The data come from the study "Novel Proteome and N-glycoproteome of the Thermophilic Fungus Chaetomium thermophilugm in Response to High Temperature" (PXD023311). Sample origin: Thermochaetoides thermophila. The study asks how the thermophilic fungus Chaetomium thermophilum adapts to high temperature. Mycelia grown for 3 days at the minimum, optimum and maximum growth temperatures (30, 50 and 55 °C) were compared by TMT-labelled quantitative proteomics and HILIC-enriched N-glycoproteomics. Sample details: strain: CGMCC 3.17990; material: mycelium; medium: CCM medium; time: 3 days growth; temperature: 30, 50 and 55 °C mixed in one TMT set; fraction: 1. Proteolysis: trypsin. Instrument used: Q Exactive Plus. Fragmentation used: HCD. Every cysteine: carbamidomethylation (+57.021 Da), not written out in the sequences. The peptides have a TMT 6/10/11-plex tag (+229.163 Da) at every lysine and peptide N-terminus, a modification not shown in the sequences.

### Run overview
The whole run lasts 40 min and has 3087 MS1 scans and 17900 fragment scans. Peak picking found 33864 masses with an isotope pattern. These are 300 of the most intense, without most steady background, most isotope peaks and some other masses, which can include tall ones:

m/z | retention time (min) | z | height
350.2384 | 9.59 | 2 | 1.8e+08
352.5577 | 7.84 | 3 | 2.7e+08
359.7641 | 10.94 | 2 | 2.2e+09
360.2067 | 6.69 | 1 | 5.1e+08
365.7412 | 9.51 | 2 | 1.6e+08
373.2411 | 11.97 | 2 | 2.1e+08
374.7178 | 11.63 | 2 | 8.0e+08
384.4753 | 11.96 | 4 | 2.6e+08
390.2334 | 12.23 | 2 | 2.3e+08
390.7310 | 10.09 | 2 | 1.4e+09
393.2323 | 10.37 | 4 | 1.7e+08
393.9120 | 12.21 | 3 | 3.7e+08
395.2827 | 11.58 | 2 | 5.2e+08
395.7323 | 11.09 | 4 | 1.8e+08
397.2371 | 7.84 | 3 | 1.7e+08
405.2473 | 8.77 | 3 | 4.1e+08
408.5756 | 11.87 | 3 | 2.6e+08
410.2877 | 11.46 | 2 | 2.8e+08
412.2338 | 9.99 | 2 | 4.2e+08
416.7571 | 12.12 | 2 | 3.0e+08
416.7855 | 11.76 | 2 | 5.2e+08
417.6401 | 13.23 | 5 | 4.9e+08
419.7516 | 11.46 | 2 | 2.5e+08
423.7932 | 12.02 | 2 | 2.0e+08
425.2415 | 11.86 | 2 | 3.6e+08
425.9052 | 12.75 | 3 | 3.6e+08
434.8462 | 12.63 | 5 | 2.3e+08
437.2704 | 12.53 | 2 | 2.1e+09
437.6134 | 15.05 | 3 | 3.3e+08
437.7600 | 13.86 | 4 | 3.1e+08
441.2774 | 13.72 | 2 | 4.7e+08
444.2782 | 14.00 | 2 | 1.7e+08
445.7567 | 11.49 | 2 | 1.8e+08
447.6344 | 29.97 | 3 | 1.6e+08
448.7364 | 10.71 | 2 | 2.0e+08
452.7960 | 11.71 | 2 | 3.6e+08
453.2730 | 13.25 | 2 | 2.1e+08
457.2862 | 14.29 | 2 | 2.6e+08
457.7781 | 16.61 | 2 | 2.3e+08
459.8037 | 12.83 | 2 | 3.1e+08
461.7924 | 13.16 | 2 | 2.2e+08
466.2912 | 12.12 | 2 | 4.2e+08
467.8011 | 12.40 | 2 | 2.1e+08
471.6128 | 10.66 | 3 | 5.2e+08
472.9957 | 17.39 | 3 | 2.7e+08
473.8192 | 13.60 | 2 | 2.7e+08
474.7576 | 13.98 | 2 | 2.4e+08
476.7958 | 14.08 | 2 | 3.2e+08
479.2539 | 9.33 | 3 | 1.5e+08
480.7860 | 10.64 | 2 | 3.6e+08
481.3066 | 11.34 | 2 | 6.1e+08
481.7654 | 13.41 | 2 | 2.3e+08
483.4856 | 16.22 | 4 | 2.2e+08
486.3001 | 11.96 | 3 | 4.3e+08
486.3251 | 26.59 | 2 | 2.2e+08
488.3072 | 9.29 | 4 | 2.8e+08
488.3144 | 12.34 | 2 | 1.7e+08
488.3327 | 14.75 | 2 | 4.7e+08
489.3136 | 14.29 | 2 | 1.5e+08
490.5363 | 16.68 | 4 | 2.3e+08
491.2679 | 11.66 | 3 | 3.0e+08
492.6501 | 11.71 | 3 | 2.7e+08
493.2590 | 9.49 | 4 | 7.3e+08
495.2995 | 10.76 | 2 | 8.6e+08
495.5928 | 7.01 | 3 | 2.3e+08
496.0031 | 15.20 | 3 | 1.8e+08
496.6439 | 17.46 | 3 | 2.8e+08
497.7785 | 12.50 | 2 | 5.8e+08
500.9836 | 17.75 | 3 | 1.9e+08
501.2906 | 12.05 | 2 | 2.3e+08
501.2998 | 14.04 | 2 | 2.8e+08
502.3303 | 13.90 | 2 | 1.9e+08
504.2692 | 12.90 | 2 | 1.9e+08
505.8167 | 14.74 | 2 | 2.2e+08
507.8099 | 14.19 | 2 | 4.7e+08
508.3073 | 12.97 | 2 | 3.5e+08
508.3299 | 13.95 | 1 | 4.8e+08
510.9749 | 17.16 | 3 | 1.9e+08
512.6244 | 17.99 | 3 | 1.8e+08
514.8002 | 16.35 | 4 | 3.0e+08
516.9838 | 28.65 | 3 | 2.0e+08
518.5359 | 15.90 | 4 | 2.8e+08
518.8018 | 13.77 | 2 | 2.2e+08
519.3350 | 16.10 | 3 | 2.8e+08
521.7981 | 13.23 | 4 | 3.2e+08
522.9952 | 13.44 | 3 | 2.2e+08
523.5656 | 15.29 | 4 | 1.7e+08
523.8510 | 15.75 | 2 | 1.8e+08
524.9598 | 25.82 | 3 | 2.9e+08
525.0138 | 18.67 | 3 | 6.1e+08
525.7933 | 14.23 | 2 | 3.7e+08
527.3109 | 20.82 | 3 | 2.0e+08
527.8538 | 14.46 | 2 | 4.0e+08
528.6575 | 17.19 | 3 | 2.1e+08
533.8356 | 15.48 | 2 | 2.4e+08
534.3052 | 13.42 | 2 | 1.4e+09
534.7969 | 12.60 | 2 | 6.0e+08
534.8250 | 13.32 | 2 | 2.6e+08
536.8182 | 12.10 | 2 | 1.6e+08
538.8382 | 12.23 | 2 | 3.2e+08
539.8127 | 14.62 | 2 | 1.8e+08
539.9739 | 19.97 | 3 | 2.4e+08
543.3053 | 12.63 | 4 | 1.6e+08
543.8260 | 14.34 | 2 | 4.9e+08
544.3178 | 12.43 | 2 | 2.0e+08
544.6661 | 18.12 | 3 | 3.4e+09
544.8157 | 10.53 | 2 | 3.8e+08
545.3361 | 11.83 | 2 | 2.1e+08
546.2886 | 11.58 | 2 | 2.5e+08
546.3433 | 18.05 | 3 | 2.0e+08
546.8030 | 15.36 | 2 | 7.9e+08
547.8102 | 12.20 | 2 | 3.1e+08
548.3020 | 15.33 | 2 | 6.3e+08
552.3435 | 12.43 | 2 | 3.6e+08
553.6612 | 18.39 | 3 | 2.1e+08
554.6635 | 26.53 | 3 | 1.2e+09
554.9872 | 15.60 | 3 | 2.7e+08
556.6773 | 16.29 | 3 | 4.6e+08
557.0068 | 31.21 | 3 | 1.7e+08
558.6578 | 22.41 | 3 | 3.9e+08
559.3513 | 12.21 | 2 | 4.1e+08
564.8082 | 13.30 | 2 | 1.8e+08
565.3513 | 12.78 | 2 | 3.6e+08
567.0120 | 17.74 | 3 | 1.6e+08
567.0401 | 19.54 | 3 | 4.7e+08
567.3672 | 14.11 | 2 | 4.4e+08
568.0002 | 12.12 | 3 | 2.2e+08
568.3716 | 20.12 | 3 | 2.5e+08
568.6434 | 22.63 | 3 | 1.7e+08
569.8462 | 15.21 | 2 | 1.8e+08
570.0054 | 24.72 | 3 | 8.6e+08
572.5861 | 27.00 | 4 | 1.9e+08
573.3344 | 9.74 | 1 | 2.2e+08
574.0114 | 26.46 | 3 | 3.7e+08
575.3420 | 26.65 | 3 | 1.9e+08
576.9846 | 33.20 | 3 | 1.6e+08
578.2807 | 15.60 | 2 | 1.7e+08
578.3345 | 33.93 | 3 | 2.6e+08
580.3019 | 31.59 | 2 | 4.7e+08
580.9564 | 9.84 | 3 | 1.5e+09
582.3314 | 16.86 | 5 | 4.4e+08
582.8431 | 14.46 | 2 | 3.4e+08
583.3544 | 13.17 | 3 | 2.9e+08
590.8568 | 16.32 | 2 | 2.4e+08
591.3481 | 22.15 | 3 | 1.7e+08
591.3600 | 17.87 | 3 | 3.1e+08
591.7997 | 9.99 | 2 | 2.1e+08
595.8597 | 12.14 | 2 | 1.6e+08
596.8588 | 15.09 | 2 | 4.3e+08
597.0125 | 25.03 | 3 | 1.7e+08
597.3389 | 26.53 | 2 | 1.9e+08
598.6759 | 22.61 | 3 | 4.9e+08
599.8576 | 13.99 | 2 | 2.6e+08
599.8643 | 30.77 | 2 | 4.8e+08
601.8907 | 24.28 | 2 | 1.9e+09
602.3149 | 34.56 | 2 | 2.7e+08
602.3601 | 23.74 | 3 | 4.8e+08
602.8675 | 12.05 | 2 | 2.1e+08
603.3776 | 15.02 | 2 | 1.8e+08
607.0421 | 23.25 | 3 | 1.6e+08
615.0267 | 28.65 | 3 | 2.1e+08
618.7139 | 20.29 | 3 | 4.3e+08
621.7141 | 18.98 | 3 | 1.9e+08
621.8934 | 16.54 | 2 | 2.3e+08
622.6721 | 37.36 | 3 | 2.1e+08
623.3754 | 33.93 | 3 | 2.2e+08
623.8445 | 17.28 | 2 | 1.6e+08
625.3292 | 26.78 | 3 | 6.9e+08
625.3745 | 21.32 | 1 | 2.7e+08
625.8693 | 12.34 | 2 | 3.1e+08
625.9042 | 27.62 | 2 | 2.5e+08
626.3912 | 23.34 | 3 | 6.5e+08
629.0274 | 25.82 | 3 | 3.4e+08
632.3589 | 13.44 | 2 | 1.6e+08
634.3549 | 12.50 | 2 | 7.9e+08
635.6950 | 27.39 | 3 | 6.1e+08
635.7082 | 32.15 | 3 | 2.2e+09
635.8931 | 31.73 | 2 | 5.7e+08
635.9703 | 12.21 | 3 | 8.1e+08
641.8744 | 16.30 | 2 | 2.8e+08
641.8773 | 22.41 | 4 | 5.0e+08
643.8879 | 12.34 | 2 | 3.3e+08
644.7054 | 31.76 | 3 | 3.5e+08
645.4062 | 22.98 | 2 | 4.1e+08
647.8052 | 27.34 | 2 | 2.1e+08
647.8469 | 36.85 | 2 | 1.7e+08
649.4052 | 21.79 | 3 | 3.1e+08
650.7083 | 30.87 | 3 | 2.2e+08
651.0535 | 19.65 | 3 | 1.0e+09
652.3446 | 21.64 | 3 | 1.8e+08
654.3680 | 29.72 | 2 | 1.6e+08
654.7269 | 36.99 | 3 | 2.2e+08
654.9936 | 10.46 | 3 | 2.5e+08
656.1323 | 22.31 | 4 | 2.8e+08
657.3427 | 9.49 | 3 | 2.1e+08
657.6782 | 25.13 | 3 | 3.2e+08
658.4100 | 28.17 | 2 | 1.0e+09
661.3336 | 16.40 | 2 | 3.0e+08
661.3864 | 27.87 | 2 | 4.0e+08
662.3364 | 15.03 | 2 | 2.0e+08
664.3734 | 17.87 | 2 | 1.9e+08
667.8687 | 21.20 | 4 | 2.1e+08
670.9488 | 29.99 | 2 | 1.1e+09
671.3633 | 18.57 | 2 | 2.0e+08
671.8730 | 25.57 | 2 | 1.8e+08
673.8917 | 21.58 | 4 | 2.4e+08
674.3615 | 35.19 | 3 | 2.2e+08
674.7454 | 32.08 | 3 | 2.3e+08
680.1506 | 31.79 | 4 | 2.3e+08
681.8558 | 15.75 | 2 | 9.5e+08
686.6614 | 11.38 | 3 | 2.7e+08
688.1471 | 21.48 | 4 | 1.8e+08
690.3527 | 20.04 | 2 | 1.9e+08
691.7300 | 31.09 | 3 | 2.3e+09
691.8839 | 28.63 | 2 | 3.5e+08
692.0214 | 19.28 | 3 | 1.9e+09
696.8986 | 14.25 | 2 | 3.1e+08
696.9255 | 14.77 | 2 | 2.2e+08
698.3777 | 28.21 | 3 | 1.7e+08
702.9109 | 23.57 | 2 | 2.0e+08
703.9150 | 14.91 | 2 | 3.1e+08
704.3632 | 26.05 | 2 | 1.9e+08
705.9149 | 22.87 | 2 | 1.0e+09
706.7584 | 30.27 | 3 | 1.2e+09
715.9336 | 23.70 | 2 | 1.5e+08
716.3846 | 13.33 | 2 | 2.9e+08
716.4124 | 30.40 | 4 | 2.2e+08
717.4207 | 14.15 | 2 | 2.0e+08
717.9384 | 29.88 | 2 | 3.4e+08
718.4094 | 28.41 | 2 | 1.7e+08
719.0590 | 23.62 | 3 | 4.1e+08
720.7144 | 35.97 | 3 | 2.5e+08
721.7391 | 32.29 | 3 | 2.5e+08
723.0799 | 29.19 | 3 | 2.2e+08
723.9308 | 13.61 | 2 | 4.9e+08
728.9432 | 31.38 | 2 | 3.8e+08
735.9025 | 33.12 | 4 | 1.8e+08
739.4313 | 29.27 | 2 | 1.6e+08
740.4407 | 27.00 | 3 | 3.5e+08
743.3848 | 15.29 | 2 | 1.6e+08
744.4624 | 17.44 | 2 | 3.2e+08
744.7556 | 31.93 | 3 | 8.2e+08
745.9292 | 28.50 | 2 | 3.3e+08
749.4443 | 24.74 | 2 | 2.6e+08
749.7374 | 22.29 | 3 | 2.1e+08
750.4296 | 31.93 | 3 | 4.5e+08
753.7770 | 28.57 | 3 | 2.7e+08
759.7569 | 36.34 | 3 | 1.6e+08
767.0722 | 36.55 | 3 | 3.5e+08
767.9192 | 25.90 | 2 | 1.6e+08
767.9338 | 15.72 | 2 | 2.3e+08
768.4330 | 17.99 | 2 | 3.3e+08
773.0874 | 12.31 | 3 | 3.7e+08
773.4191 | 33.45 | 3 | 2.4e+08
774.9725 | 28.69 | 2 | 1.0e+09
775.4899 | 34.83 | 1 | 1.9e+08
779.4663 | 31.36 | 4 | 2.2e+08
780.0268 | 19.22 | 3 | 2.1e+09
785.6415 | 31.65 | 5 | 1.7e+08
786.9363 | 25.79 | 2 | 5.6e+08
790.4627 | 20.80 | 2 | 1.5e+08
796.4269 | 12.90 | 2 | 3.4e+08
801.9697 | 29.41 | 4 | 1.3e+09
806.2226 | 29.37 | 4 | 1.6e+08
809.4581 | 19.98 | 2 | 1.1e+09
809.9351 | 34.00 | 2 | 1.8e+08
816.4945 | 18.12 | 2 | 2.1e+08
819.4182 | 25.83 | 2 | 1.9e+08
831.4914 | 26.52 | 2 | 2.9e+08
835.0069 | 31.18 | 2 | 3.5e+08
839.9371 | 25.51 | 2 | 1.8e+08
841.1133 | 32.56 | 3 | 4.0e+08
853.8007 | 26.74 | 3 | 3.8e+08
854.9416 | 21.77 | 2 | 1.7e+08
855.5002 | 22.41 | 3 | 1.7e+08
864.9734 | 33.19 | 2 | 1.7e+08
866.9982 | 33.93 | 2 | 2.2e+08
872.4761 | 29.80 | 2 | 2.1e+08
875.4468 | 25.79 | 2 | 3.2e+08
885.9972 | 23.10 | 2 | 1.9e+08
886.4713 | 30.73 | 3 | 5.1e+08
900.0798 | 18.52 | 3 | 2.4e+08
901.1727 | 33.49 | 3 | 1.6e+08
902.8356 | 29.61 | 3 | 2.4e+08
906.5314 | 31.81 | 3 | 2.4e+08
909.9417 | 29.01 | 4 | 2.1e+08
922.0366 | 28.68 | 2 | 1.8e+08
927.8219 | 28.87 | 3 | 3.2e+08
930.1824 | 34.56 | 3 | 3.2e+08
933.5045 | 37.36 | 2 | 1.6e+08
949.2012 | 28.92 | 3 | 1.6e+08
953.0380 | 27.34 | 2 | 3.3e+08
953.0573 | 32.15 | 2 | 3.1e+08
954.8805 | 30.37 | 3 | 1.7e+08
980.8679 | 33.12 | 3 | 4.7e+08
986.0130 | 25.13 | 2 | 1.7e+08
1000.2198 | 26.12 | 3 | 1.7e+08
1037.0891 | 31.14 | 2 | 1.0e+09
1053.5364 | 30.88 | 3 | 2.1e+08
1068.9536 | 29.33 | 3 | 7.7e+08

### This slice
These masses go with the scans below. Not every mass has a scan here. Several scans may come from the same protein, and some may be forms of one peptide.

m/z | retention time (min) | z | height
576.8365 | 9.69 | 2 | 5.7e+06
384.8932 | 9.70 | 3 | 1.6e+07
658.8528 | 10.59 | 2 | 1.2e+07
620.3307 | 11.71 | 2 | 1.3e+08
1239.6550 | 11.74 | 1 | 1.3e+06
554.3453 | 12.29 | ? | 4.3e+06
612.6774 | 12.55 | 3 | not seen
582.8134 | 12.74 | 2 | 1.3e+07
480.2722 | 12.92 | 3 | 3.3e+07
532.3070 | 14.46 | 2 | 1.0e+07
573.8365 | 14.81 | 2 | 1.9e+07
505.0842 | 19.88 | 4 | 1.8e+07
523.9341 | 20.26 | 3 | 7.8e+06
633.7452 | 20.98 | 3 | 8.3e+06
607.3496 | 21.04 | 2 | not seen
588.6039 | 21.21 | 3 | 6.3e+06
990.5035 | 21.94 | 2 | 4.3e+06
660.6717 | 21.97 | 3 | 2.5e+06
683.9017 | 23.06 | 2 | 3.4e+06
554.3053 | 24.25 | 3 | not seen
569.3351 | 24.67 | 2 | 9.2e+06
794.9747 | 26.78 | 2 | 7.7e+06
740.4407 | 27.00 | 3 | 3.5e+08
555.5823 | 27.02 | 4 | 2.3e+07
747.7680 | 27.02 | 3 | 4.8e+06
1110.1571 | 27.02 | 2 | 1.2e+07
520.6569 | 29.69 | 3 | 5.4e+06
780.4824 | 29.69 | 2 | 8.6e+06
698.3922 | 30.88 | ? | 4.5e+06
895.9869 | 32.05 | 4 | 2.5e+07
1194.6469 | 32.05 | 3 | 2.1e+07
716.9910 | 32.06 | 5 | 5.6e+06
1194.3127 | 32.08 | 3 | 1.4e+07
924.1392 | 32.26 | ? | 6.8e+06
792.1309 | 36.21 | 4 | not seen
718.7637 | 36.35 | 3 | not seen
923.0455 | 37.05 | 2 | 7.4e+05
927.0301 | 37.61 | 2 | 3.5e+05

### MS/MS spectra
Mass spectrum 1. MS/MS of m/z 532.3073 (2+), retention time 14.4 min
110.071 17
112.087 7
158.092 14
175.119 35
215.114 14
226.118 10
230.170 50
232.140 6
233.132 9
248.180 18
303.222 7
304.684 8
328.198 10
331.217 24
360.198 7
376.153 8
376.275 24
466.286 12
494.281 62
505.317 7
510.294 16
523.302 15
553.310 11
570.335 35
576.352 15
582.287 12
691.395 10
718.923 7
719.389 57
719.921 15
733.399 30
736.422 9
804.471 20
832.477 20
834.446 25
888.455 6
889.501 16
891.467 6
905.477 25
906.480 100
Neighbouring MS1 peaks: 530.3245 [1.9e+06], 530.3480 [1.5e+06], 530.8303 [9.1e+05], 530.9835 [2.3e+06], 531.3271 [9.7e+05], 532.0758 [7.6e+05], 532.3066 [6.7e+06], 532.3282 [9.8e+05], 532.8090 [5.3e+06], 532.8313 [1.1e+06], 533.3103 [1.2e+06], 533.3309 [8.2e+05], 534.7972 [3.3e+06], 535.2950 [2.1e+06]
Call: TYPQLGR (very strong, 99%)
Assignments:
ion	m/z
b(2)	494.28
b(4)	719.39
intact tag	230.17
y(1)	175.12
y(5)	570.34
y(6)	733.40
b(1)	331.22
b(5)	832.48
b(6)	889.50
parent-H2O(2+)	523.30
y(2)-NH3	215.11
y(1)-NH3	158.09
a(2)	466.29
y(5)-NH3	553.31
a(4)	691.40
int PQ	226.12
y(3)-NH3	328.20
a(1)	303.22
imm(R-NH3)	112.09
y(2)	232.14

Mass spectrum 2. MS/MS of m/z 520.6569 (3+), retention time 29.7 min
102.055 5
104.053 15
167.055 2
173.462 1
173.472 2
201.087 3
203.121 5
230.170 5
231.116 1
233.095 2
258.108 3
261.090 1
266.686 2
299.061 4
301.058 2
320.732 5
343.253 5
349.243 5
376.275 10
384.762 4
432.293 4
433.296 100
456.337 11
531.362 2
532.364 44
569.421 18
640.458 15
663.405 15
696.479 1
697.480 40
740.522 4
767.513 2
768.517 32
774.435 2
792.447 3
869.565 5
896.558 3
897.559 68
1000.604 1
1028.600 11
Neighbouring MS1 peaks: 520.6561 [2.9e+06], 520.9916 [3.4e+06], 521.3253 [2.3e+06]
Call: LIIAGAEMVGK (very strong, 99%)
Assignments:
ion	m/z
y(2)	433.30
b(7)	897.56
y(3)	532.36
b(5)	697.48
b(6)	768.52
b(3)	569.42
y(4)	663.41
imm(M)	104.05
b(4)	640.46
b(8)	1028.60
b(2)	456.34
y(1)	376.28
a(7)	869.57
int MV-CO	203.12
b(1)	343.25
imm(E)	102.06
intact tag	230.17
a(6)	740.52
int AE	201.09
y(5)	792.45
int GAE	258.11
y(3)(2+)	266.69
int EM-CO	233.10
y(5)-H2O	774.44
int MV	231.12
a(8)	1000.60
int EM	261.09

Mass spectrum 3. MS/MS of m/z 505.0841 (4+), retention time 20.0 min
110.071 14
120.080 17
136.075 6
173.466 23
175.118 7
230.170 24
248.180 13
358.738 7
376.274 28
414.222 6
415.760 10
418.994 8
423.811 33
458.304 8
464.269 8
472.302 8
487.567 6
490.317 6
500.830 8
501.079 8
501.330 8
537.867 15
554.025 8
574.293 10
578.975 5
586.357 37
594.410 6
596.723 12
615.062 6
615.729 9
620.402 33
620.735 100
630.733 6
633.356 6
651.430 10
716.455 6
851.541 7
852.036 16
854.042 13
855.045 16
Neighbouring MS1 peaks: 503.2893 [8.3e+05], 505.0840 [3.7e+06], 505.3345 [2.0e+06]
Call: KENILDLKK (very strong, 99%)
Assignments:
ion	m/z
b(6)(2+)	586.36
y(3)(2+)	423.81
y(1)	376.27
intact tag	230.17
y(5)(2+)	537.87
b(3)(2+)	415.76
y(7)(2+)	651.43
parent-NH3(4+) M+2	501.33
parent-NH3(4+) M+1	501.08
b(4)(2+)	472.30
parent-NH3(4+)	500.83
b(2)(2+)	358.74
y(6)(2+)	594.41

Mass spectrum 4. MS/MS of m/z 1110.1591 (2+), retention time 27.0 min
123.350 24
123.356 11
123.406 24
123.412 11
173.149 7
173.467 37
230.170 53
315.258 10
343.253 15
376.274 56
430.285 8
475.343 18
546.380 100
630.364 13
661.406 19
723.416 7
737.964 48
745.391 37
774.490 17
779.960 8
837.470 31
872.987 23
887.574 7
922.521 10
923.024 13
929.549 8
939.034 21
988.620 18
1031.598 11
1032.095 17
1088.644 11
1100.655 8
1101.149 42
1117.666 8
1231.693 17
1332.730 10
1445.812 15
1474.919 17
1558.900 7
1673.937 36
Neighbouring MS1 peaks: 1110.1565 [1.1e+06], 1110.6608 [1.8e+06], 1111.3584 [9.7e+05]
Call: ISAEDKETILDAVK (very strong, 99%)
Assignments:
ion	m/z
y(3)	546.38
y(1)	376.27
intact tag	230.17
y(9)(2+)	737.96
parent-H2O(2+)	1101.15
b(5)	745.39
b(11)	1673.94
b(11)(2+)	837.47
b(12)(2+)	872.99
y(13)(2+)	939.03
y(4)	661.41
y(2)	475.34
y(7)	988.62
y(9)	1474.92
b(7)	1231.69
y(5)	774.49
b(1)	343.25
b(9)	1445.81
b(4)	630.36
b(13)(2+) M+1	923.02
b(13)(2+)	922.52
b(8)	1332.73
a(1)	315.26
b(2)	430.29
y(8)	1117.67
b(10)(2+)	779.96
y(6)	887.57
b(10)	1558.90
b(9)(2+)	723.42

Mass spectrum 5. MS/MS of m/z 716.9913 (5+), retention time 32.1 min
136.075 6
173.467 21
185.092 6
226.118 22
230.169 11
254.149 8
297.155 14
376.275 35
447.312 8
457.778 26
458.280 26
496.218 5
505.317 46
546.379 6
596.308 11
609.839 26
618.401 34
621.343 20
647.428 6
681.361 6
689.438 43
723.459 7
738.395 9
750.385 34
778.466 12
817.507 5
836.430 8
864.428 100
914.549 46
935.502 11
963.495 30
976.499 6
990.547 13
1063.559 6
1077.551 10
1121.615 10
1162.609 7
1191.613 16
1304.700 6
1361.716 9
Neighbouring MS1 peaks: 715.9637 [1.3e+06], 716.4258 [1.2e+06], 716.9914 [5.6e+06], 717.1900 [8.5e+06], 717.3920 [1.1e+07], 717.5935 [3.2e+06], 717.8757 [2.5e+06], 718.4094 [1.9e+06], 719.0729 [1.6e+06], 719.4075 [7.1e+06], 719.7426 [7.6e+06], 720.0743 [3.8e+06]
Call: LDYENVPSVVFAHPEVGAIGLTEPQAIEK (strong, 90%)
Assignments:
ion	m/z
b(5)	864.43
y(2)	505.32
y(6)	914.55
y(4)	689.44
y(1)	376.28
b(4)	750.39
y(3)	618.40
b(6)	963.50
b(2)	458.28
y(6)(2+)	457.78
int PQ	226.12
b(3)	621.34
int PQA	297.16
a(6)	935.50
intact tag	230.17
b(18)(2+)	1077.55
a(5)	836.43
b(20)(2+)	1162.61
int PS	185.09
imm(Y)	136.08

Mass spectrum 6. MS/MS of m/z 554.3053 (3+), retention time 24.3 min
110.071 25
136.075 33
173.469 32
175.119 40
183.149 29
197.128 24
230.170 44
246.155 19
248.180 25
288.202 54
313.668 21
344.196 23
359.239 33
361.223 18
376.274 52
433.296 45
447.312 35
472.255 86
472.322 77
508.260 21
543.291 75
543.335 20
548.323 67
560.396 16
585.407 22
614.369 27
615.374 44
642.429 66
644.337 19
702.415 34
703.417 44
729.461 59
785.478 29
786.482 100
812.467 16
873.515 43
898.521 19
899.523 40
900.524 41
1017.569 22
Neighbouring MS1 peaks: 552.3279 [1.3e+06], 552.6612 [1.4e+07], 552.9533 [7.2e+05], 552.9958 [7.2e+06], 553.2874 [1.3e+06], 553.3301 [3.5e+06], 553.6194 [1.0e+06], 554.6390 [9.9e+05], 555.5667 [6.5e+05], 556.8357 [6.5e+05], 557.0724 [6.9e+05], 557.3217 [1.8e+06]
Call: no confident match

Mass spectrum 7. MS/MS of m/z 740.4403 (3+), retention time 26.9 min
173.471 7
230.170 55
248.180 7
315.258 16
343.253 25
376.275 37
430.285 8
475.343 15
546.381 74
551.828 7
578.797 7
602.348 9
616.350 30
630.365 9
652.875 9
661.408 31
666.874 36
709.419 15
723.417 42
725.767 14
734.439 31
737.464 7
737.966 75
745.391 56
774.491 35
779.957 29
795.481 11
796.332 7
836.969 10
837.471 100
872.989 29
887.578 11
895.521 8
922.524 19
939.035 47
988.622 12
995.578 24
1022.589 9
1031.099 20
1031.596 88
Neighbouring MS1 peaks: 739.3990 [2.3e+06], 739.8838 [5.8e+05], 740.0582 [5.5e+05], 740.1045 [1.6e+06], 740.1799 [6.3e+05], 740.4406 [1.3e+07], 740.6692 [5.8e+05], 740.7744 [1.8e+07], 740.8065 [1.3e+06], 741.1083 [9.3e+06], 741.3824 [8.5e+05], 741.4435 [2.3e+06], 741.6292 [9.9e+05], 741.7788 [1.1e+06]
Same neutral mass as scan 4, at another charge and at about the same time. Shared peaks include that scan's y(2), y(3), y(4), y(5), y(6), y(7), y(9)(2+) and y(13)(2+).
Call: ISAEDKETILDAVK (very strong, 99%)
Assignments:
ion	m/z
b(11)(2+)	837.47
y(9)(2+)	737.97
y(3)	546.38
b(5)	745.39
intact tag	230.17
y(13)(2+)	939.04
b(9)(2+)	723.42
y(1)	376.28
b(8)(2+)	666.87
y(5)	774.49
y(4)	661.41
parent-H2O(3+)	734.44
b(7)(2+)	616.35
b(10)(2+)	779.96
b(12)(2+)	872.99
b(1)	343.25
b(13)(2+)	922.52
a(1)	315.26
y(2)	475.34
y(7)	988.62
y(6)	887.58
y(10)(2+)	795.48
b(4)	630.37
b(2)	430.29
y(12)(2+)	895.52
b(6)(2+)	551.83

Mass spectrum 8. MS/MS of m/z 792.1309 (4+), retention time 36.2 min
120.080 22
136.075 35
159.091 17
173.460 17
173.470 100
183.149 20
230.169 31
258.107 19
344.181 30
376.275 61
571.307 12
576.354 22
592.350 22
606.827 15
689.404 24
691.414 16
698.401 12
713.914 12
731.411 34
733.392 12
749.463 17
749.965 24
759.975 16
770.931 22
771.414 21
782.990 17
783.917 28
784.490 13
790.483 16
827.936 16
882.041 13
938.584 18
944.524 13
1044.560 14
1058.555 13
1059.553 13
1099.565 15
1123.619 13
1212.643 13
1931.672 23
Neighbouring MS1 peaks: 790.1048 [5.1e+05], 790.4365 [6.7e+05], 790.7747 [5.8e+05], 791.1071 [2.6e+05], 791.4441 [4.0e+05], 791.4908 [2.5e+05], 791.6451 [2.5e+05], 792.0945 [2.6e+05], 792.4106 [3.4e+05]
Call: unassigned

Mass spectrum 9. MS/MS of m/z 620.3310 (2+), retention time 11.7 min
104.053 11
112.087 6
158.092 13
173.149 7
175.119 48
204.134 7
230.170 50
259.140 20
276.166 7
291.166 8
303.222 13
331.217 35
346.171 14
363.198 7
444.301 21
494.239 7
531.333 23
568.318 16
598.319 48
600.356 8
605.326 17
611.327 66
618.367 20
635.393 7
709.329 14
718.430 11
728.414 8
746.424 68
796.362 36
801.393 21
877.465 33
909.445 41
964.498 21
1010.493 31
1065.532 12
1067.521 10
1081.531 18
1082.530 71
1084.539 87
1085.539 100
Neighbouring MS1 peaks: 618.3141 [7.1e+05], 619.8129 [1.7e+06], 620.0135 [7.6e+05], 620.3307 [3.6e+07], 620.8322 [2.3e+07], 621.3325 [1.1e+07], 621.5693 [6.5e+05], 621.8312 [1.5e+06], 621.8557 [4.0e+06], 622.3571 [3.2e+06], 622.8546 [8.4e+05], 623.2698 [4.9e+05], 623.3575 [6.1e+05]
Call: TLSSQMSTR (very strong, 99%)
Assignments:
ion	m/z
b(5)	746.42
parent-H2O(2+)	611.33
intact tag	230.17
y(1)	175.12
y(8)	909.45
y(7)	796.36
b(1)	331.22
b(6)	877.47
b(3)	531.33
b(7)	964.50
b(2)	444.30
b(4)	618.37
y(2)-NH3	259.14
y(3)-NH3	346.17
y(6)	709.33
a(1)	303.22
y(1)-NH3	158.09
imm(M)	104.05
a(5)	718.43
b(5)-H2O	728.41
b(4)-H2O	600.36
y(2)	276.17
y(4)	494.24
y(3)	363.20
imm(R-NH3)	112.09

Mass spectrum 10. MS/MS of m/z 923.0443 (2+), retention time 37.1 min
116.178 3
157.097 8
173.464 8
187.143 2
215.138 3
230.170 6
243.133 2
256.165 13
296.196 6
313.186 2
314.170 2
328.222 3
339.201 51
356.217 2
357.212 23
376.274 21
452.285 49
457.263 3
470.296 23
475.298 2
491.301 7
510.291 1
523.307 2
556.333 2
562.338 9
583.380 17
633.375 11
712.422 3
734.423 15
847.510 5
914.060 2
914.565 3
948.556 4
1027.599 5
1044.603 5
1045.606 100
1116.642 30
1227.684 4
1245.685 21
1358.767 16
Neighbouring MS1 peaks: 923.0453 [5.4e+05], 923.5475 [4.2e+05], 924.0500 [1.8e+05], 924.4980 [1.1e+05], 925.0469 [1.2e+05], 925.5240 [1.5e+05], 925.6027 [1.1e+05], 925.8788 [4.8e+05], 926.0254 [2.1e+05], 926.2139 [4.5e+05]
Call: unassigned

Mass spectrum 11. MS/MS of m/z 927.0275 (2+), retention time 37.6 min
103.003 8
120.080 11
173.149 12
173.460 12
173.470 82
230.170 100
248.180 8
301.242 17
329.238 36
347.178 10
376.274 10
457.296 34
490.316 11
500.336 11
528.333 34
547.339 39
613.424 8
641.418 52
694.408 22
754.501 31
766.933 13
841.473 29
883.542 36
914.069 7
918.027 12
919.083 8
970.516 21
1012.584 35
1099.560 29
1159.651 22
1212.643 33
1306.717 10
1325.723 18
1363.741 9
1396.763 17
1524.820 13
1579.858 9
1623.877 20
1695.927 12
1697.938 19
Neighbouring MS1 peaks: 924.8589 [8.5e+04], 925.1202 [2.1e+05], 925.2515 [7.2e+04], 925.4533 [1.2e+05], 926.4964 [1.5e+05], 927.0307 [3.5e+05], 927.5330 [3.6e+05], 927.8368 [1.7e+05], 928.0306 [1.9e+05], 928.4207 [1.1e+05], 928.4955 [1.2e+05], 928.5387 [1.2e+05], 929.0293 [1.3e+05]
Call: no confident match

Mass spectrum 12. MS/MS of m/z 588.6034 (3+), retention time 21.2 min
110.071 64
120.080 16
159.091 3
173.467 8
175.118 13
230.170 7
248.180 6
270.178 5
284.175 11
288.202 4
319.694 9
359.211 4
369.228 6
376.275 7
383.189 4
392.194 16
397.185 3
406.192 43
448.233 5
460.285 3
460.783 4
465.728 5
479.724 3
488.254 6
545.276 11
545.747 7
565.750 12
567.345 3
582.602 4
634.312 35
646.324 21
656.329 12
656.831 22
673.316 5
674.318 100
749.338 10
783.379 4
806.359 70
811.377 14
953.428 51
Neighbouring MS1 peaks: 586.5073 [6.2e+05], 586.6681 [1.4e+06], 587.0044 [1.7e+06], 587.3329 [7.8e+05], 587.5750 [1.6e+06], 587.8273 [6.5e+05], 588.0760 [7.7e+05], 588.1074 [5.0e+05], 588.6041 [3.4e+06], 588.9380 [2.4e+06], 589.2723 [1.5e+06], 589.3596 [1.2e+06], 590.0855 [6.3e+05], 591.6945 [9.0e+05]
Call: EEGEHFGDWCIR (very strong, 99%)
Assignments:
ion	m/z
b(4)	674.32
y(6)	806.36
imm(H)	110.07
y(7)	953.43
b(5)(2+)	406.19
y(4)	634.31
a(4)	646.32
imm(F)	120.08
b(5)	811.38
y(1)	175.12
b(8)(2+)	565.75
b(3)	545.28
y(5)	749.34
intact tag	230.17
y(8)(2+)	545.75
b(2)	488.25
y(3)	448.23
a(5)	783.38
parent-H2O(3+)	582.60
y(2)	288.20
b(1)	359.21
b(6)(2+)	479.72
imm(W)	159.09
b(5)-H2O(2+)	397.19

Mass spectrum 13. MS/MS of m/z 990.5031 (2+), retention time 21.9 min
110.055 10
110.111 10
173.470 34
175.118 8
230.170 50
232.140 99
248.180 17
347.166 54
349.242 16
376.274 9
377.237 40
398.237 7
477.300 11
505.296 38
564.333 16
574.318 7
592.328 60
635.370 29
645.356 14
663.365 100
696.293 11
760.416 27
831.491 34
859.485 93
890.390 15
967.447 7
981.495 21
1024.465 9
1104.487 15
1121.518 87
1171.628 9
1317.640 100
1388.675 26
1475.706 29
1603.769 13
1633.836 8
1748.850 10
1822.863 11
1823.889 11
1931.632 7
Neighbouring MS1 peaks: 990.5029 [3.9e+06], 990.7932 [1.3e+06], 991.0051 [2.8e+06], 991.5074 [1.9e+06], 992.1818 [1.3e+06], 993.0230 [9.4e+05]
Call: FQSAPVPGTGIYADDGR (very strong, 99%)
Assignments:
ion	m/z
y(13)	1317.64
b(4)	663.37
y(2)	232.14
b(6)	859.49
y(11)	1121.52
b(3)	592.33
y(3)	347.17
intact tag	230.17
b(1)	377.24
b(2)	505.30
a(6)	831.49
y(15)	1475.71
a(4)	635.37
b(5)	760.42
y(14)	1388.68
parent-H2O(2+)	981.50
a(3)	564.33
a(1)	349.24
y(11)-NH3	1104.49
b(4)-H2O	645.36
y(16)	1603.77
y(6)	696.29
a(2)	477.30
b(15)	1748.85
y(10)	1024.47
b(10)	1171.63
y(1)	175.12
b(14)	1633.84
y(9)	967.45
b(3)-H2O	574.32

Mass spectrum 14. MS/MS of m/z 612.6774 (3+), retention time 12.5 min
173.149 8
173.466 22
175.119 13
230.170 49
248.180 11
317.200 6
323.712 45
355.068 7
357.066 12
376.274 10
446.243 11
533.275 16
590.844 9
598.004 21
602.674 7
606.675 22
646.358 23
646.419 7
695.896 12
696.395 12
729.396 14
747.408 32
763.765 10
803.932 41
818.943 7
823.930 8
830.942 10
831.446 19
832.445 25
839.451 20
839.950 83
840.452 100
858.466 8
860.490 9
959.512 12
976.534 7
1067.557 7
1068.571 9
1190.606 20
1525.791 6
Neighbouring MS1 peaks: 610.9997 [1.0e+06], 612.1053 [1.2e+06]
Call: not identified

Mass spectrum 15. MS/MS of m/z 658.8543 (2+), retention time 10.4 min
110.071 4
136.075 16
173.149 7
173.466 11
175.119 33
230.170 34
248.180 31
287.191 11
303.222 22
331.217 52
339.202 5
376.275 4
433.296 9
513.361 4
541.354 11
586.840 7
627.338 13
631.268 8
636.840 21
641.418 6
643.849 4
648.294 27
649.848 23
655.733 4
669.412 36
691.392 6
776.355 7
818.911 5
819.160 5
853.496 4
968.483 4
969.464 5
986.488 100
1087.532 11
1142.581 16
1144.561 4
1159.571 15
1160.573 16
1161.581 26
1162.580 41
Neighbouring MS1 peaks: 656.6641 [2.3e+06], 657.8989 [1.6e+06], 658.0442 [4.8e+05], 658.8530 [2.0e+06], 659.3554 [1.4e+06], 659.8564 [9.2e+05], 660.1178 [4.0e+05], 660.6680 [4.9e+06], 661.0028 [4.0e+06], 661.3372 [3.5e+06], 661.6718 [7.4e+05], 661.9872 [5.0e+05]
Call: TPLQPSSSDR (very strong, 99%)
Assignments:
ion	m/z
y(9)	986.49
b(1)	331.22
b(4)	669.41
intact tag	230.17
y(1)	175.12
y(6)	648.29
parent-H2O(2+)	649.85
a(1)	303.22
b(9)	1142.58
b(3)	541.35
y(6)-NH3	631.27
y(7)	776.36
a(4)	641.42
int PLQ	339.20
y(9)-NH3	969.46
y(9)-H2O	968.48
b(6)	853.50
a(3)	513.36

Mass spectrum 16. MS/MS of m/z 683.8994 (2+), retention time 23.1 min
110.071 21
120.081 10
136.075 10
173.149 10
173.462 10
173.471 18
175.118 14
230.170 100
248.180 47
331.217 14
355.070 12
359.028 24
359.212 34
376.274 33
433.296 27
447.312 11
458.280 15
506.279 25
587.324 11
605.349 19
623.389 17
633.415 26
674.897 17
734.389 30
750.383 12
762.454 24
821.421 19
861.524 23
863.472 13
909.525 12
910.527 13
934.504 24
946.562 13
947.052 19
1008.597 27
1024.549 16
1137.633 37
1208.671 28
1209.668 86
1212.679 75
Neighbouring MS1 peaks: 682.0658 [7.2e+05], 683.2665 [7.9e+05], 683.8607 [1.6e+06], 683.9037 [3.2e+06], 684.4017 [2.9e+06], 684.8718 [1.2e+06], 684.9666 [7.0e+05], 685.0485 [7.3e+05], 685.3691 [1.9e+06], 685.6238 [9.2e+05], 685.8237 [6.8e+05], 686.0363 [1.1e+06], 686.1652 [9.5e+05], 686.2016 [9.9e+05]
Call: EFVESLGK (very strong, 99%)
Assignments:
ion	m/z
intact tag	230.17
b(1)	359.21
y(1)	376.27
b(4)	734.39
y(7)	1008.60
y(2)	433.30
y(4)	633.42
b(2)	506.28
y(5)	762.45
b(6)	934.50
y(6)	861.52
b(3)	605.35
b(5)	821.42
parent-H2O(2+)	674.90
a(1)	331.22
imm(F)	120.08

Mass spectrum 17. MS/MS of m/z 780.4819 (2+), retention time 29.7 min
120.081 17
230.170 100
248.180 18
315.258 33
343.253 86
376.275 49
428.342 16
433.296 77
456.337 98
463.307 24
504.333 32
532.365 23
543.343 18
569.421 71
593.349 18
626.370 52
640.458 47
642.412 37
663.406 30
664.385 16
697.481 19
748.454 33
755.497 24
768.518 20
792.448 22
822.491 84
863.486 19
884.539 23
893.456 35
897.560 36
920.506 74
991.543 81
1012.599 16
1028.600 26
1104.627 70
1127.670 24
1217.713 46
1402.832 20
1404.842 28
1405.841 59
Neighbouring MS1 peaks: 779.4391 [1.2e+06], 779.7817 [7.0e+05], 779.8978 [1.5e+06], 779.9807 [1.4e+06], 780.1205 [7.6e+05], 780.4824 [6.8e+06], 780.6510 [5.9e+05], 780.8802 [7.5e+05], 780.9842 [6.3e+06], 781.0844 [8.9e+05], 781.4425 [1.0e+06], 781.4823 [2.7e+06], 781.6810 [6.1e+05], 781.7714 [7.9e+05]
Same neutral mass as scan 2, at another charge and at about the same time. Shared peaks include scan 2's b(6), b(7), b(8), y(1), y(2), y(3), y(4) and y(5).
Call: LIIAGAEMVGK (very strong, 99%)
Assignments:
ion	m/z
intact tag	230.17
b(2)	456.34
b(1)	343.25
y(8)	991.54
y(2)	433.30
y(7)	920.51
b(3)	569.42
y(9)	1104.63
y(1)	376.28
b(4)	640.46
y(10)	1217.71
b(7)	897.56
a(1)	315.26
y(4)	663.41
b(8)	1028.60
b(9)	1127.67
y(3)	532.37
y(5)	792.45
b(6)	768.52
b(5)	697.48
y(6)	863.49
a(2)	428.34

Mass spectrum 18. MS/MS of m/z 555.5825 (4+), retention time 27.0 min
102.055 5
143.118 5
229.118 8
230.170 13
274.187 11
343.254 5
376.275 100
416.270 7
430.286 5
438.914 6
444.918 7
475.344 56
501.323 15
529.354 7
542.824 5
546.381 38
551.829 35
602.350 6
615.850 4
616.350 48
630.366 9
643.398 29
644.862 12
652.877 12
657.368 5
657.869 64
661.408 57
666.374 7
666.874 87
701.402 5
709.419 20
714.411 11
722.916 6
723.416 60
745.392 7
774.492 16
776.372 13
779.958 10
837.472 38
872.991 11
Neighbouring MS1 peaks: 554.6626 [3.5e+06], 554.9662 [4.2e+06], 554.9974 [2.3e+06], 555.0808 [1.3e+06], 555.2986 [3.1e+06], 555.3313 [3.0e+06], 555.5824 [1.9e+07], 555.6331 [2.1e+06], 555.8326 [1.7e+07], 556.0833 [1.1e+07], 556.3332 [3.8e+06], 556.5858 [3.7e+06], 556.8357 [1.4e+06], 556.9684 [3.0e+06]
Same neutral mass as scan 7, in a different charge state and at about the same time. Recurring here: scan 7's b(10)(2+), b(11)(2+), b(12)(2+), y(1), y(2), y(3), y(4) and y(5).
Call: ISAEDKETILDAVK (very strong, 99%)
Assignments:
ion	m/z
y(1)	376.28
b(8)(2+)	666.87
b(8)-H2O(2+)	657.87
b(9)(2+)	723.42
y(4)	661.41
y(2)	475.34
b(7)(2+)	616.35
b(11)(2+)	837.47
y(3)	546.38
b(6)(2+)	551.83
y(4)-H2O	643.40
y(5)	774.49
b(3)	501.32
intact tag	230.17
b(9)-H2O(2+)	714.41
b(12)(2+)	872.99
b(10)(2+)	779.96
b(4)	630.37
int LD	229.12
y(3)-NH3	529.35
b(5)	745.39
imm(E)	102.06
b(1)	343.25
b(6)-H2O(2+)	542.82
b(2)	430.29

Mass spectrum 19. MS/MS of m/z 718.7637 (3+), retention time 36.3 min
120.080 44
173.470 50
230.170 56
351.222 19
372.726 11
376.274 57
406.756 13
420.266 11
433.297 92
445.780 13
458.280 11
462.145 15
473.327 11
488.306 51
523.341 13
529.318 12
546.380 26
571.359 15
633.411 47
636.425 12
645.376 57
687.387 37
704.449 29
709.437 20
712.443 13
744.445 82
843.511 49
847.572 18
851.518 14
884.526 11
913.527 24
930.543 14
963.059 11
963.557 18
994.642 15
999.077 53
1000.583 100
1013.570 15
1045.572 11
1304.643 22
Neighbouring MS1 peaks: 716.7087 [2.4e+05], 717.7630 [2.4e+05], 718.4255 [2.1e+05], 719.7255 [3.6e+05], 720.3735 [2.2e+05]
Call: VQ(deam)ALIEEFFGGKK (very strong, 98%)
Assignments:
ion	m/z
y(1)	376.27
intact tag	230.17
imm(F)	120.08
y(12)(2+)	913.53
y(4)	847.57
y(5)	994.64
y(6)(2+)	571.36
b(7)	1013.57
b(3)	529.32
b(2)	458.28
b(6)	884.53

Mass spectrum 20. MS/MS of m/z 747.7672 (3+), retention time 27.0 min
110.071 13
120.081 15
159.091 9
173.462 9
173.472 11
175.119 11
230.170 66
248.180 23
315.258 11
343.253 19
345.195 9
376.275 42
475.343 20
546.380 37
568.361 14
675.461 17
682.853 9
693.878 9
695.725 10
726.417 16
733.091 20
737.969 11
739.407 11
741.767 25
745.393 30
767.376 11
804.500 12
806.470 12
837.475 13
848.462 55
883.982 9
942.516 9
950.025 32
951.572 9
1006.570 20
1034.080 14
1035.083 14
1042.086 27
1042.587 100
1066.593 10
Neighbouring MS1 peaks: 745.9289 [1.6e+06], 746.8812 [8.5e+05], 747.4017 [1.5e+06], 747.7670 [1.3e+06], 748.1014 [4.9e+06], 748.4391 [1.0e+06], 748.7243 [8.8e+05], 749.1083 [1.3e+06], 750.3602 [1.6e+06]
Call: ISAEDKETILDAVK with a sodium ion in place of a proton (+21.982 Da); the site is not settled (weak, 40%) or something unlisted (weak, 60%)
Assignments:
ion	m/z
intact tag	230.17
b(11)(2+)	848.46
y(1)	376.28
y(3)	546.38
y(13)(2+)	950.03
parent-H2O(3+)	741.77
y(2)	475.34
b(1)	343.25
y(10)(2+)	806.47
b(5)	767.38
y(9)(2+)	737.97
a(1)	315.26
b(12)(2+)	883.98

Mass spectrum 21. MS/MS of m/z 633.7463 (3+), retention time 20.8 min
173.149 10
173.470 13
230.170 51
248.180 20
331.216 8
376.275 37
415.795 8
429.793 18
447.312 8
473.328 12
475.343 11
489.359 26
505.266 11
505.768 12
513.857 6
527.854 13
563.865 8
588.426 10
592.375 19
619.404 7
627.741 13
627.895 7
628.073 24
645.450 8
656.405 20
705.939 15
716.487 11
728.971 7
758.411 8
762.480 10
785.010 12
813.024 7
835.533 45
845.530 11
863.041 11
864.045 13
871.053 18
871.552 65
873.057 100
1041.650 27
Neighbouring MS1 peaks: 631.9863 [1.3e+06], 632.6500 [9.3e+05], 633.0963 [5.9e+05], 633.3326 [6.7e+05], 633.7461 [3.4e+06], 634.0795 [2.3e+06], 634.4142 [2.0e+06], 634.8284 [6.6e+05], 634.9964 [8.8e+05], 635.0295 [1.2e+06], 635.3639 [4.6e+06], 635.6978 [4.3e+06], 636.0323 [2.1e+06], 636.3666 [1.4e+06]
Call: not identified

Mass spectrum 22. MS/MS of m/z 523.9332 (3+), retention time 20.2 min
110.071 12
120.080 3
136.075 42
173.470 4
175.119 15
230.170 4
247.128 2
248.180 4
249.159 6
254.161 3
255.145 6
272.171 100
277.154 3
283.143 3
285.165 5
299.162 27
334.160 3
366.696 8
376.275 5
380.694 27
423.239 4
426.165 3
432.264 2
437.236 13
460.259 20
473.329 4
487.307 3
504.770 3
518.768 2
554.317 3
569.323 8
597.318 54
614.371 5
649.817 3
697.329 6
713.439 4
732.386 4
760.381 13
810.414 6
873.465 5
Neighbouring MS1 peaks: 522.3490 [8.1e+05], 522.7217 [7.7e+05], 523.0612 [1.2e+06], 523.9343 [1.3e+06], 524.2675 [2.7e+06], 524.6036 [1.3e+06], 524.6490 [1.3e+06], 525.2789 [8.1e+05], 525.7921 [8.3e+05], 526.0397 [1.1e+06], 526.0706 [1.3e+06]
Call: TEHYLYFDPR (very strong, 99%)
Assignments:
ion	m/z
y(2)	272.17
b(3)	597.32
imm(Y)	136.08
b(4)(2+)	380.69
b(3)(2+)	299.16
b(2)	460.26
y(1)	175.12
b(4)	760.38
b(5)(2+)	437.24
imm(H)	110.07
a(3)	569.32
y(2)-NH3	255.15
y(5)	697.33
int YL-CO	249.16
y(6)	810.41
b(5)	873.47
intact tag	230.17
a(4)	732.39
int YL	277.15
b(8)(2+)	649.82
y(2)-H2O	254.16
imm(F)	120.08
int YFD	426.17
b(6)(2+)	518.77
a(2)	432.26

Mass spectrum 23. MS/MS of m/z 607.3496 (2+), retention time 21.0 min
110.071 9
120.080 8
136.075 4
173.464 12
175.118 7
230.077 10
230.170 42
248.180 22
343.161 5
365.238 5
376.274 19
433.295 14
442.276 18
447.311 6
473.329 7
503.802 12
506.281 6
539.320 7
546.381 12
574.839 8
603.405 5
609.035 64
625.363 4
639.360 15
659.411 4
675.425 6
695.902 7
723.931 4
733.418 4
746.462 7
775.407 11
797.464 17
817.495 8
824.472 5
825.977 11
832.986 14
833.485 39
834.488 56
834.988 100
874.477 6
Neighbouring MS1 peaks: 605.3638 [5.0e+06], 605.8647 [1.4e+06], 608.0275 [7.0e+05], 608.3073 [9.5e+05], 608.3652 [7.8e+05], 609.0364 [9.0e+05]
Call: HDGELGK (moderate, 70%) or something unlisted (very weak, 30%)
Assignments:
ion	m/z
intact tag	230.17
y(1)	376.27
y(2)	433.30
y(3)	546.38
imm(H)	110.07
y(4)	675.43

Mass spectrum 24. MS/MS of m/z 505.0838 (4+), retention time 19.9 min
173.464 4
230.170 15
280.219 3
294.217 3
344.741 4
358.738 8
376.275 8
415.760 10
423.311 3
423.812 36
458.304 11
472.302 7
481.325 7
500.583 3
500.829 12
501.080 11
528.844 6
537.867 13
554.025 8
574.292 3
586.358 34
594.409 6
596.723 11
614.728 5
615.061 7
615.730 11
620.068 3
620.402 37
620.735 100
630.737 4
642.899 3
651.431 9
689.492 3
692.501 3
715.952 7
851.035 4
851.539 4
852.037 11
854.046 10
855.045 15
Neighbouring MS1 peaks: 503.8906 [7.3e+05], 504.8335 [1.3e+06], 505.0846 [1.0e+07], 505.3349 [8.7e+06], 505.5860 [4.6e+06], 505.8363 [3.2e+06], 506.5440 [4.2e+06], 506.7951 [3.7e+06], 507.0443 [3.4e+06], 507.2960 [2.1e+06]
Same precursor as scan 3 and at about the same time. Recurring here: that scan's b(3)(2+), b(4)(2+), b(6)(2+), y(1), y(3)(2+), y(5)(2+), y(6)(2+) and y(7)(2+).
Call: KENILDLKK (very strong, 99%)
Assignments:
ion	m/z
y(3)(2+)	423.81
b(6)(2+)	586.36
intact tag	230.17
y(5)(2+)	537.87
parent-NH3(4+)	500.83
parent-NH3(4+) M+1	501.08
b(3)(2+)	415.76
y(7)(2+)	651.43
y(1)	376.28
b(2)(2+)	358.74
y(4)(2+)	481.33
b(4)(2+)	472.30
y(8)(2+)	715.95
b(5)(2+)	528.84
y(6)(2+)	594.41
b(1)(2+)	294.22
b(7)(2+)	642.90
parent-H2O(4+)	500.58

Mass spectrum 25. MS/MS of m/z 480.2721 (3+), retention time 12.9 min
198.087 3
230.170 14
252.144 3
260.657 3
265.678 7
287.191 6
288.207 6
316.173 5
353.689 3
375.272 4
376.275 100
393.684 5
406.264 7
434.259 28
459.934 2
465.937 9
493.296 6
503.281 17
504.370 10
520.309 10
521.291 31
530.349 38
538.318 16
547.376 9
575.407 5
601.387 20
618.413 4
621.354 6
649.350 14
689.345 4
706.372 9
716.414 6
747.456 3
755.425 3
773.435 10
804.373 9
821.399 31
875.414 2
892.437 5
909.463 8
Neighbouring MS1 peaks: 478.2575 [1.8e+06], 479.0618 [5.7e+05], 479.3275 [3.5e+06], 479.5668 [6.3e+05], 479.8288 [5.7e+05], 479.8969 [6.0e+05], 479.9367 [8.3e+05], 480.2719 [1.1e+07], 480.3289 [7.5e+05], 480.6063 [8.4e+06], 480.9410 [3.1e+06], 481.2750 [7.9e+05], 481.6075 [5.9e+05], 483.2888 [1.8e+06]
Call: no confident match

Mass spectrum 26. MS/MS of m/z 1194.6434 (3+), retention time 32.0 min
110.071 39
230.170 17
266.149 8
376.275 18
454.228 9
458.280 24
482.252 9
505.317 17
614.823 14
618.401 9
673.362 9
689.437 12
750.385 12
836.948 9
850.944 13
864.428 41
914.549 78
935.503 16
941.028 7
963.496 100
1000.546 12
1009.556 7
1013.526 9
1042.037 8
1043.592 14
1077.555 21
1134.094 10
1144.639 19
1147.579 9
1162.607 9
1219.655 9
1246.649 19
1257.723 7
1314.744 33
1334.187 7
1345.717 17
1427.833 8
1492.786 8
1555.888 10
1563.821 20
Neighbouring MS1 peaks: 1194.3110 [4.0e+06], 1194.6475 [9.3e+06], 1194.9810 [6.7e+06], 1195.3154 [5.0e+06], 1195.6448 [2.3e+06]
Call: LDYENVPSVVFAHPEVGAIGLTEPQAIEK picked at isotope +1 (very strong, 99%)
Assignments:
ion	m/z
b(6)	963.50
y(6)	914.55
b(5)	864.43
imm(H)	110.07
y(10)	1314.74
b(2)	458.28
b(18)(2+)	1077.56
b(12)	1563.82
b(9)	1246.65
y(8)	1144.64
y(1)	376.28
intact tag	230.17
y(2)	505.32
b(10)	1345.72
a(6)	935.50
y(7)	1043.59
b(13)(2+)	850.94
y(17)-H2O(2+)	1000.55
b(4)	750.39
y(4)	689.44
b(19)(2+)	1134.09
y(13)	1555.89
b(16)(2+)	1013.53
y(3)	618.40
int PEVGA	454.23
b(8)	1147.58
b(20)(2+)	1162.61
y(11)	1427.83
b(17)(2+)	1042.04
b(11)	1492.79
y(16)(2+)	941.03
b(23)(2+)	1334.19
y(17)(2+)	1009.56
y(9)	1257.72

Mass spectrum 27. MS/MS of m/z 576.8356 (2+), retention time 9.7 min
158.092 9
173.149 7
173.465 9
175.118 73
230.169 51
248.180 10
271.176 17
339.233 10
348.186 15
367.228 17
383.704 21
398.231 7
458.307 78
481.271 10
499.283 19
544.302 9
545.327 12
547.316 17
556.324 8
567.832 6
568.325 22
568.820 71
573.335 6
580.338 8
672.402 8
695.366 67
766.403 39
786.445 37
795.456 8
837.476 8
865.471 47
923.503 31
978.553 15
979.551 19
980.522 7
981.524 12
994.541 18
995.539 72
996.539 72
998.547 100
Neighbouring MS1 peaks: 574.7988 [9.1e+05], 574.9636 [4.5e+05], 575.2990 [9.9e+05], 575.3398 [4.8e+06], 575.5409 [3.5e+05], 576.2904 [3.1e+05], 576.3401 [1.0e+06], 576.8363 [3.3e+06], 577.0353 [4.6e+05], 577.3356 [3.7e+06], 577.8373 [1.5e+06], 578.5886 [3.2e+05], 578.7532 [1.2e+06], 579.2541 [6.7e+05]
Call: HNVDAVIR (very strong, 99%)
Assignments:
ion	m/z
y(4)	458.31
y(1)	175.12
b(4)	695.37
intact tag	230.17
b(6)	865.47
b(5)	766.40
y(7)	786.45
parent-NH3(2+)	568.33
b(5)(2+)	383.70
y(2)-NH3	271.18
b(1)	367.23
b(4)(2+)	348.19
b(7)	978.55
b(2)	481.27
a(1)	339.23
y(1)-NH3	158.09
b(3)	580.34
y(6)	672.40
a(6)	837.48
y(5)	573.34
parent-H2O(2+)	567.83

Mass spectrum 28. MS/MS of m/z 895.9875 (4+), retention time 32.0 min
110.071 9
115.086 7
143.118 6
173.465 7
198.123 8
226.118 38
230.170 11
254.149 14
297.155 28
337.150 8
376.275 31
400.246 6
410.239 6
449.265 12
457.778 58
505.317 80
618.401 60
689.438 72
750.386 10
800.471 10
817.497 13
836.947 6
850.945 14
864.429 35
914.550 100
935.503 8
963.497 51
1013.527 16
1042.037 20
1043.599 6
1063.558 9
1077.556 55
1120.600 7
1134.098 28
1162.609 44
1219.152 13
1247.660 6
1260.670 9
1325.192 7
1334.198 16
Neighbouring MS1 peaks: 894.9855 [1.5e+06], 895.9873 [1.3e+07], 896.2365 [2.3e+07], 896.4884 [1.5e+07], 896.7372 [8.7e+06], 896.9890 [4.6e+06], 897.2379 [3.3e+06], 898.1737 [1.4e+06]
The same neutral mass as scan 5, in a different charge state and at about the same time. Shared peaks include that scan's b(18)(2+), b(20)(2+), y(1), y(2), y(3), y(4), y(6) and y(6)(2+).
Call: LDYENVPSVVFAHPEVGAIGLTEPQAIEK (very strong, 99%)
Assignments:
ion	m/z
y(6)	914.55
y(2)	505.32
y(4)	689.44
y(3)	618.40
y(6)(2+)	457.78
b(18)(2+)	1077.56
b(6)	963.50
b(20)(2+)	1162.61
int PQ	226.12
b(5)	864.43
y(1)	376.28
int PQA	297.16
b(19)(2+)	1134.10
b(17)(2+)	1042.04
b(16)(2+)	1013.53
b(23)(2+)	1334.20
b(13)(2+)	850.95
y(5)	817.50
b(21)(2+)	1219.15
y(6)-NH3(2+)	449.27
intact tag	230.17
b(4)	750.39
y(5)-NH3	800.47
b(22)-H2O(2+)	1260.67
imm(H)	110.07
int PQ-CO	198.12
a(6)	935.50
b(23)-H2O(2+)	1325.19
y(7)	1043.60
int PQAI	410.24
y(5)-H2O(2+)	400.25

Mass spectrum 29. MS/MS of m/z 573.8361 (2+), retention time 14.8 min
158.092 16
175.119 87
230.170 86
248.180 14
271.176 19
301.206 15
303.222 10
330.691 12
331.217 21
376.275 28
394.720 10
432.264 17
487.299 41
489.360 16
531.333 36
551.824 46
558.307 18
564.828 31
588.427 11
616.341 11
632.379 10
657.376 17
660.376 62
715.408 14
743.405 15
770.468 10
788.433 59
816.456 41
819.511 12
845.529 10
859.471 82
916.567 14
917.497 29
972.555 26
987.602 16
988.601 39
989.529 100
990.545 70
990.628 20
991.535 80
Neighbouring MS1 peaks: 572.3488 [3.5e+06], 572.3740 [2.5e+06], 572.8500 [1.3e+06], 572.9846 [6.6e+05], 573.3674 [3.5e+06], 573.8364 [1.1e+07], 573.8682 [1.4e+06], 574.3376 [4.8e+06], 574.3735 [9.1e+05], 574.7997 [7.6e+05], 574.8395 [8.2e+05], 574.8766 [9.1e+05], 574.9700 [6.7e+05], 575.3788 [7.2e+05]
Call: TTVEQALR (very strong, 99%)
Assignments:
ion	m/z
y(1)	175.12
intact tag	230.17
b(6)	859.47
b(4)	660.38
b(5)	788.43
y(4)	487.30
y(7)	816.46
b(3)	531.33
parent-H2O(2+)	564.83
b(7)	972.56
b(1)	331.22
y(2)-NH3	271.18
b(2)	432.26
y(1)-NH3	158.09
y(6)	715.41
y(5)	616.34
a(4)	632.38
a(1)	303.22

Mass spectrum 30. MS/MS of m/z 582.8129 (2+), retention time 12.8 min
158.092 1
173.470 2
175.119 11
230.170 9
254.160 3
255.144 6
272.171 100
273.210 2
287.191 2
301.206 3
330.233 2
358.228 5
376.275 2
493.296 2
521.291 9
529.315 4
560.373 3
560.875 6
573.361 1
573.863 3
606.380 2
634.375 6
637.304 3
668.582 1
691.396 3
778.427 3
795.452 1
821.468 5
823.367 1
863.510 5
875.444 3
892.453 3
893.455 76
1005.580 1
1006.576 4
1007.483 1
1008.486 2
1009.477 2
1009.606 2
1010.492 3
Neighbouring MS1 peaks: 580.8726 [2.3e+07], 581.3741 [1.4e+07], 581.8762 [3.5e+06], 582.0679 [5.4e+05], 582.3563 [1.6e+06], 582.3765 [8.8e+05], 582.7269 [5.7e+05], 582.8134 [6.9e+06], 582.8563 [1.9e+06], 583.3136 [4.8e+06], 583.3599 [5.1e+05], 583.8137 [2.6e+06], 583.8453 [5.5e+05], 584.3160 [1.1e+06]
Call: GAYLGSDPR (very strong, 99%)
Assignments:
ion	m/z
y(2)	272.17
b(7)	893.46
y(1)	175.12
b(3)	521.29
intact tag	230.17
b(4)	634.38
y(2)-NH3	255.14
b(2)	358.23
b(6)	778.43
b(5)	691.40
b(7)-H2O	875.44
y(2)-H2O	254.16
a(3)	493.30
b(1)	287.19
a(2)	330.23
a(4)	606.38
y(1)-NH3	158.09

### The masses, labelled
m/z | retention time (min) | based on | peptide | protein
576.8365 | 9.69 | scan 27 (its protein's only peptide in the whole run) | HNVDAVIR | ABC transporter domain-containing protein (G0S8U8) (rests on one peptide)
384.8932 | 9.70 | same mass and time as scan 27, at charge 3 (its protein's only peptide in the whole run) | HNVDAVIR | ABC transporter domain-containing protein (G0S8U8) (rests on one peptide)
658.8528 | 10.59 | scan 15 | TPLQPSSSDR | Proline dehydrogenase (G0SI62)
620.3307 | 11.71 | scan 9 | TLSSQMSTR | Endoplasmic reticulum chaperone BiP (G0S916)
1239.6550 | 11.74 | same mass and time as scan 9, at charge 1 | TLSSQMSTR | Endoplasmic reticulum chaperone BiP (G0S916)
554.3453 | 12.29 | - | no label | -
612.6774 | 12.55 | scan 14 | no label | -
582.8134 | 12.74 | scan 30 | GAYLGSDPR | Proline dehydrogenase (G0SI62)
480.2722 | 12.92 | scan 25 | no label | -
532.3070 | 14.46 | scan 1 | TYPQLGR | Sulfite reductase [NADPH] subunit beta (G0S4A2)
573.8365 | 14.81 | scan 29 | TTVEQALR | Sulfite reductase [NADPH] subunit beta (G0S4A2)
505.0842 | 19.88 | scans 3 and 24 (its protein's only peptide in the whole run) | KENILDLKK | Sm domain-containing protein (G0S0Y4) (rests on one peptide)
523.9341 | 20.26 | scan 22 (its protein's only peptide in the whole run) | TEHYLYFDPR | Uncharacterized protein (G0SE67) (rests on one peptide)
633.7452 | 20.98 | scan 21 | no label | -
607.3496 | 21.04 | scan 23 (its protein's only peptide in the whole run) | HDGELGK (uncertain) | RNA helicase (G0SA78), if the peptide is right (rests on one peptide)
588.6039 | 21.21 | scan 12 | EEGEHFGDWCIR | Sulfite reductase [NADPH] subunit beta (G0S4A2)
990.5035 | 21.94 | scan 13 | FQSAPVPGTGIYADDGR | Sulfite reductase [NADPH] subunit beta (G0S4A2)
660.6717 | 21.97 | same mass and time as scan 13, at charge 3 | FQSAPVPGTGIYADDGR | Sulfite reductase [NADPH] subunit beta (G0S4A2)
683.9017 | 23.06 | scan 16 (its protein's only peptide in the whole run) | EFVESLGK | non-specific serine/threonine protein kinase (G0RXT3) (rests on one peptide)
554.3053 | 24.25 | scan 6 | no label | -
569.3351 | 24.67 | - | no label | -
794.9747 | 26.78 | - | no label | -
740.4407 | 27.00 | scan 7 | ISAEDKETILDAVK | Endoplasmic reticulum chaperone BiP (G0S916)
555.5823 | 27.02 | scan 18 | ISAEDKETILDAVK | Endoplasmic reticulum chaperone BiP (G0S916)
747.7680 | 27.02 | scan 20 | ISAEDKETILDAVK plus a sodium ion in place of a proton (+21.982 Da), site not determined (only a guess) | Endoplasmic reticulum chaperone BiP (G0S916), if the peptide is right
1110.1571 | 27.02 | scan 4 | ISAEDKETILDAVK | Endoplasmic reticulum chaperone BiP (G0S916)
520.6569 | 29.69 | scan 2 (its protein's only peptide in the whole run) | LIIAGAEMVGK | Senescence domain-containing protein (G0S883) (rests on one peptide)
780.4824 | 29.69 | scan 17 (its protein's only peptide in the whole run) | LIIAGAEMVGK | Senescence domain-containing protein (G0S883) (rests on one peptide)
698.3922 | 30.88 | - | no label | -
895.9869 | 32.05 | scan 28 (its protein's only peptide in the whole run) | LDYENVPSVVFAHPEVGAIGLTEPQAIEK | Glutathione reductase (G0RZ70) (rests on one peptide)
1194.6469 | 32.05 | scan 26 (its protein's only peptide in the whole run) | LDYENVPSVVFAHPEVGAIGLTEPQAIEK picked at isotope +1 | Glutathione reductase (G0RZ70) (rests on one peptide)
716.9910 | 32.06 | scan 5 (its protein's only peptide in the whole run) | LDYENVPSVVFAHPEVGAIGLTEPQAIEK | Glutathione reductase (G0RZ70) (rests on one peptide)
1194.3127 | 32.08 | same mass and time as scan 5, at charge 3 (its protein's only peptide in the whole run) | LDYENVPSVVFAHPEVGAIGLTEPQAIEK | Glutathione reductase (G0RZ70) (rests on one peptide)
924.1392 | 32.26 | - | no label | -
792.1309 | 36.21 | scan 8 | no label | -
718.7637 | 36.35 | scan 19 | VQ(deam)ALIEEFFGGKK | Endoplasmic reticulum chaperone BiP (G0S916)
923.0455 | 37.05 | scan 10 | no label | -
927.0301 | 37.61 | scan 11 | no label | -

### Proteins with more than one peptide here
- Scans 1, 12, 13 and 29: 4 peptides of Sulfite reductase [NADPH] subunit beta (CTHT_0039450, G0S4A2, Chaetomium thermophilum). These scans cover residues 201-217, 423-430, 1219-1225 and 1497-1508 of its 1532 residues.
- Scans 4, 7, 9, 18 and 19: 3 peptides of Endoplasmic reticulum chaperone BiP (CTHT_0044200, G0S916, Chaetomium thermophilum). These scans cover residues 308-316, 381-393 and 596-609 of its 664 residues. Scan 20 may belong here too.
- Scans 15 and 30: 2 peptides of Proline dehydrogenase (CTHT_0074640, G0SI62, Chaetomium thermophilum). These scans cover residues 222-230 and 258-267 of its 387 residues.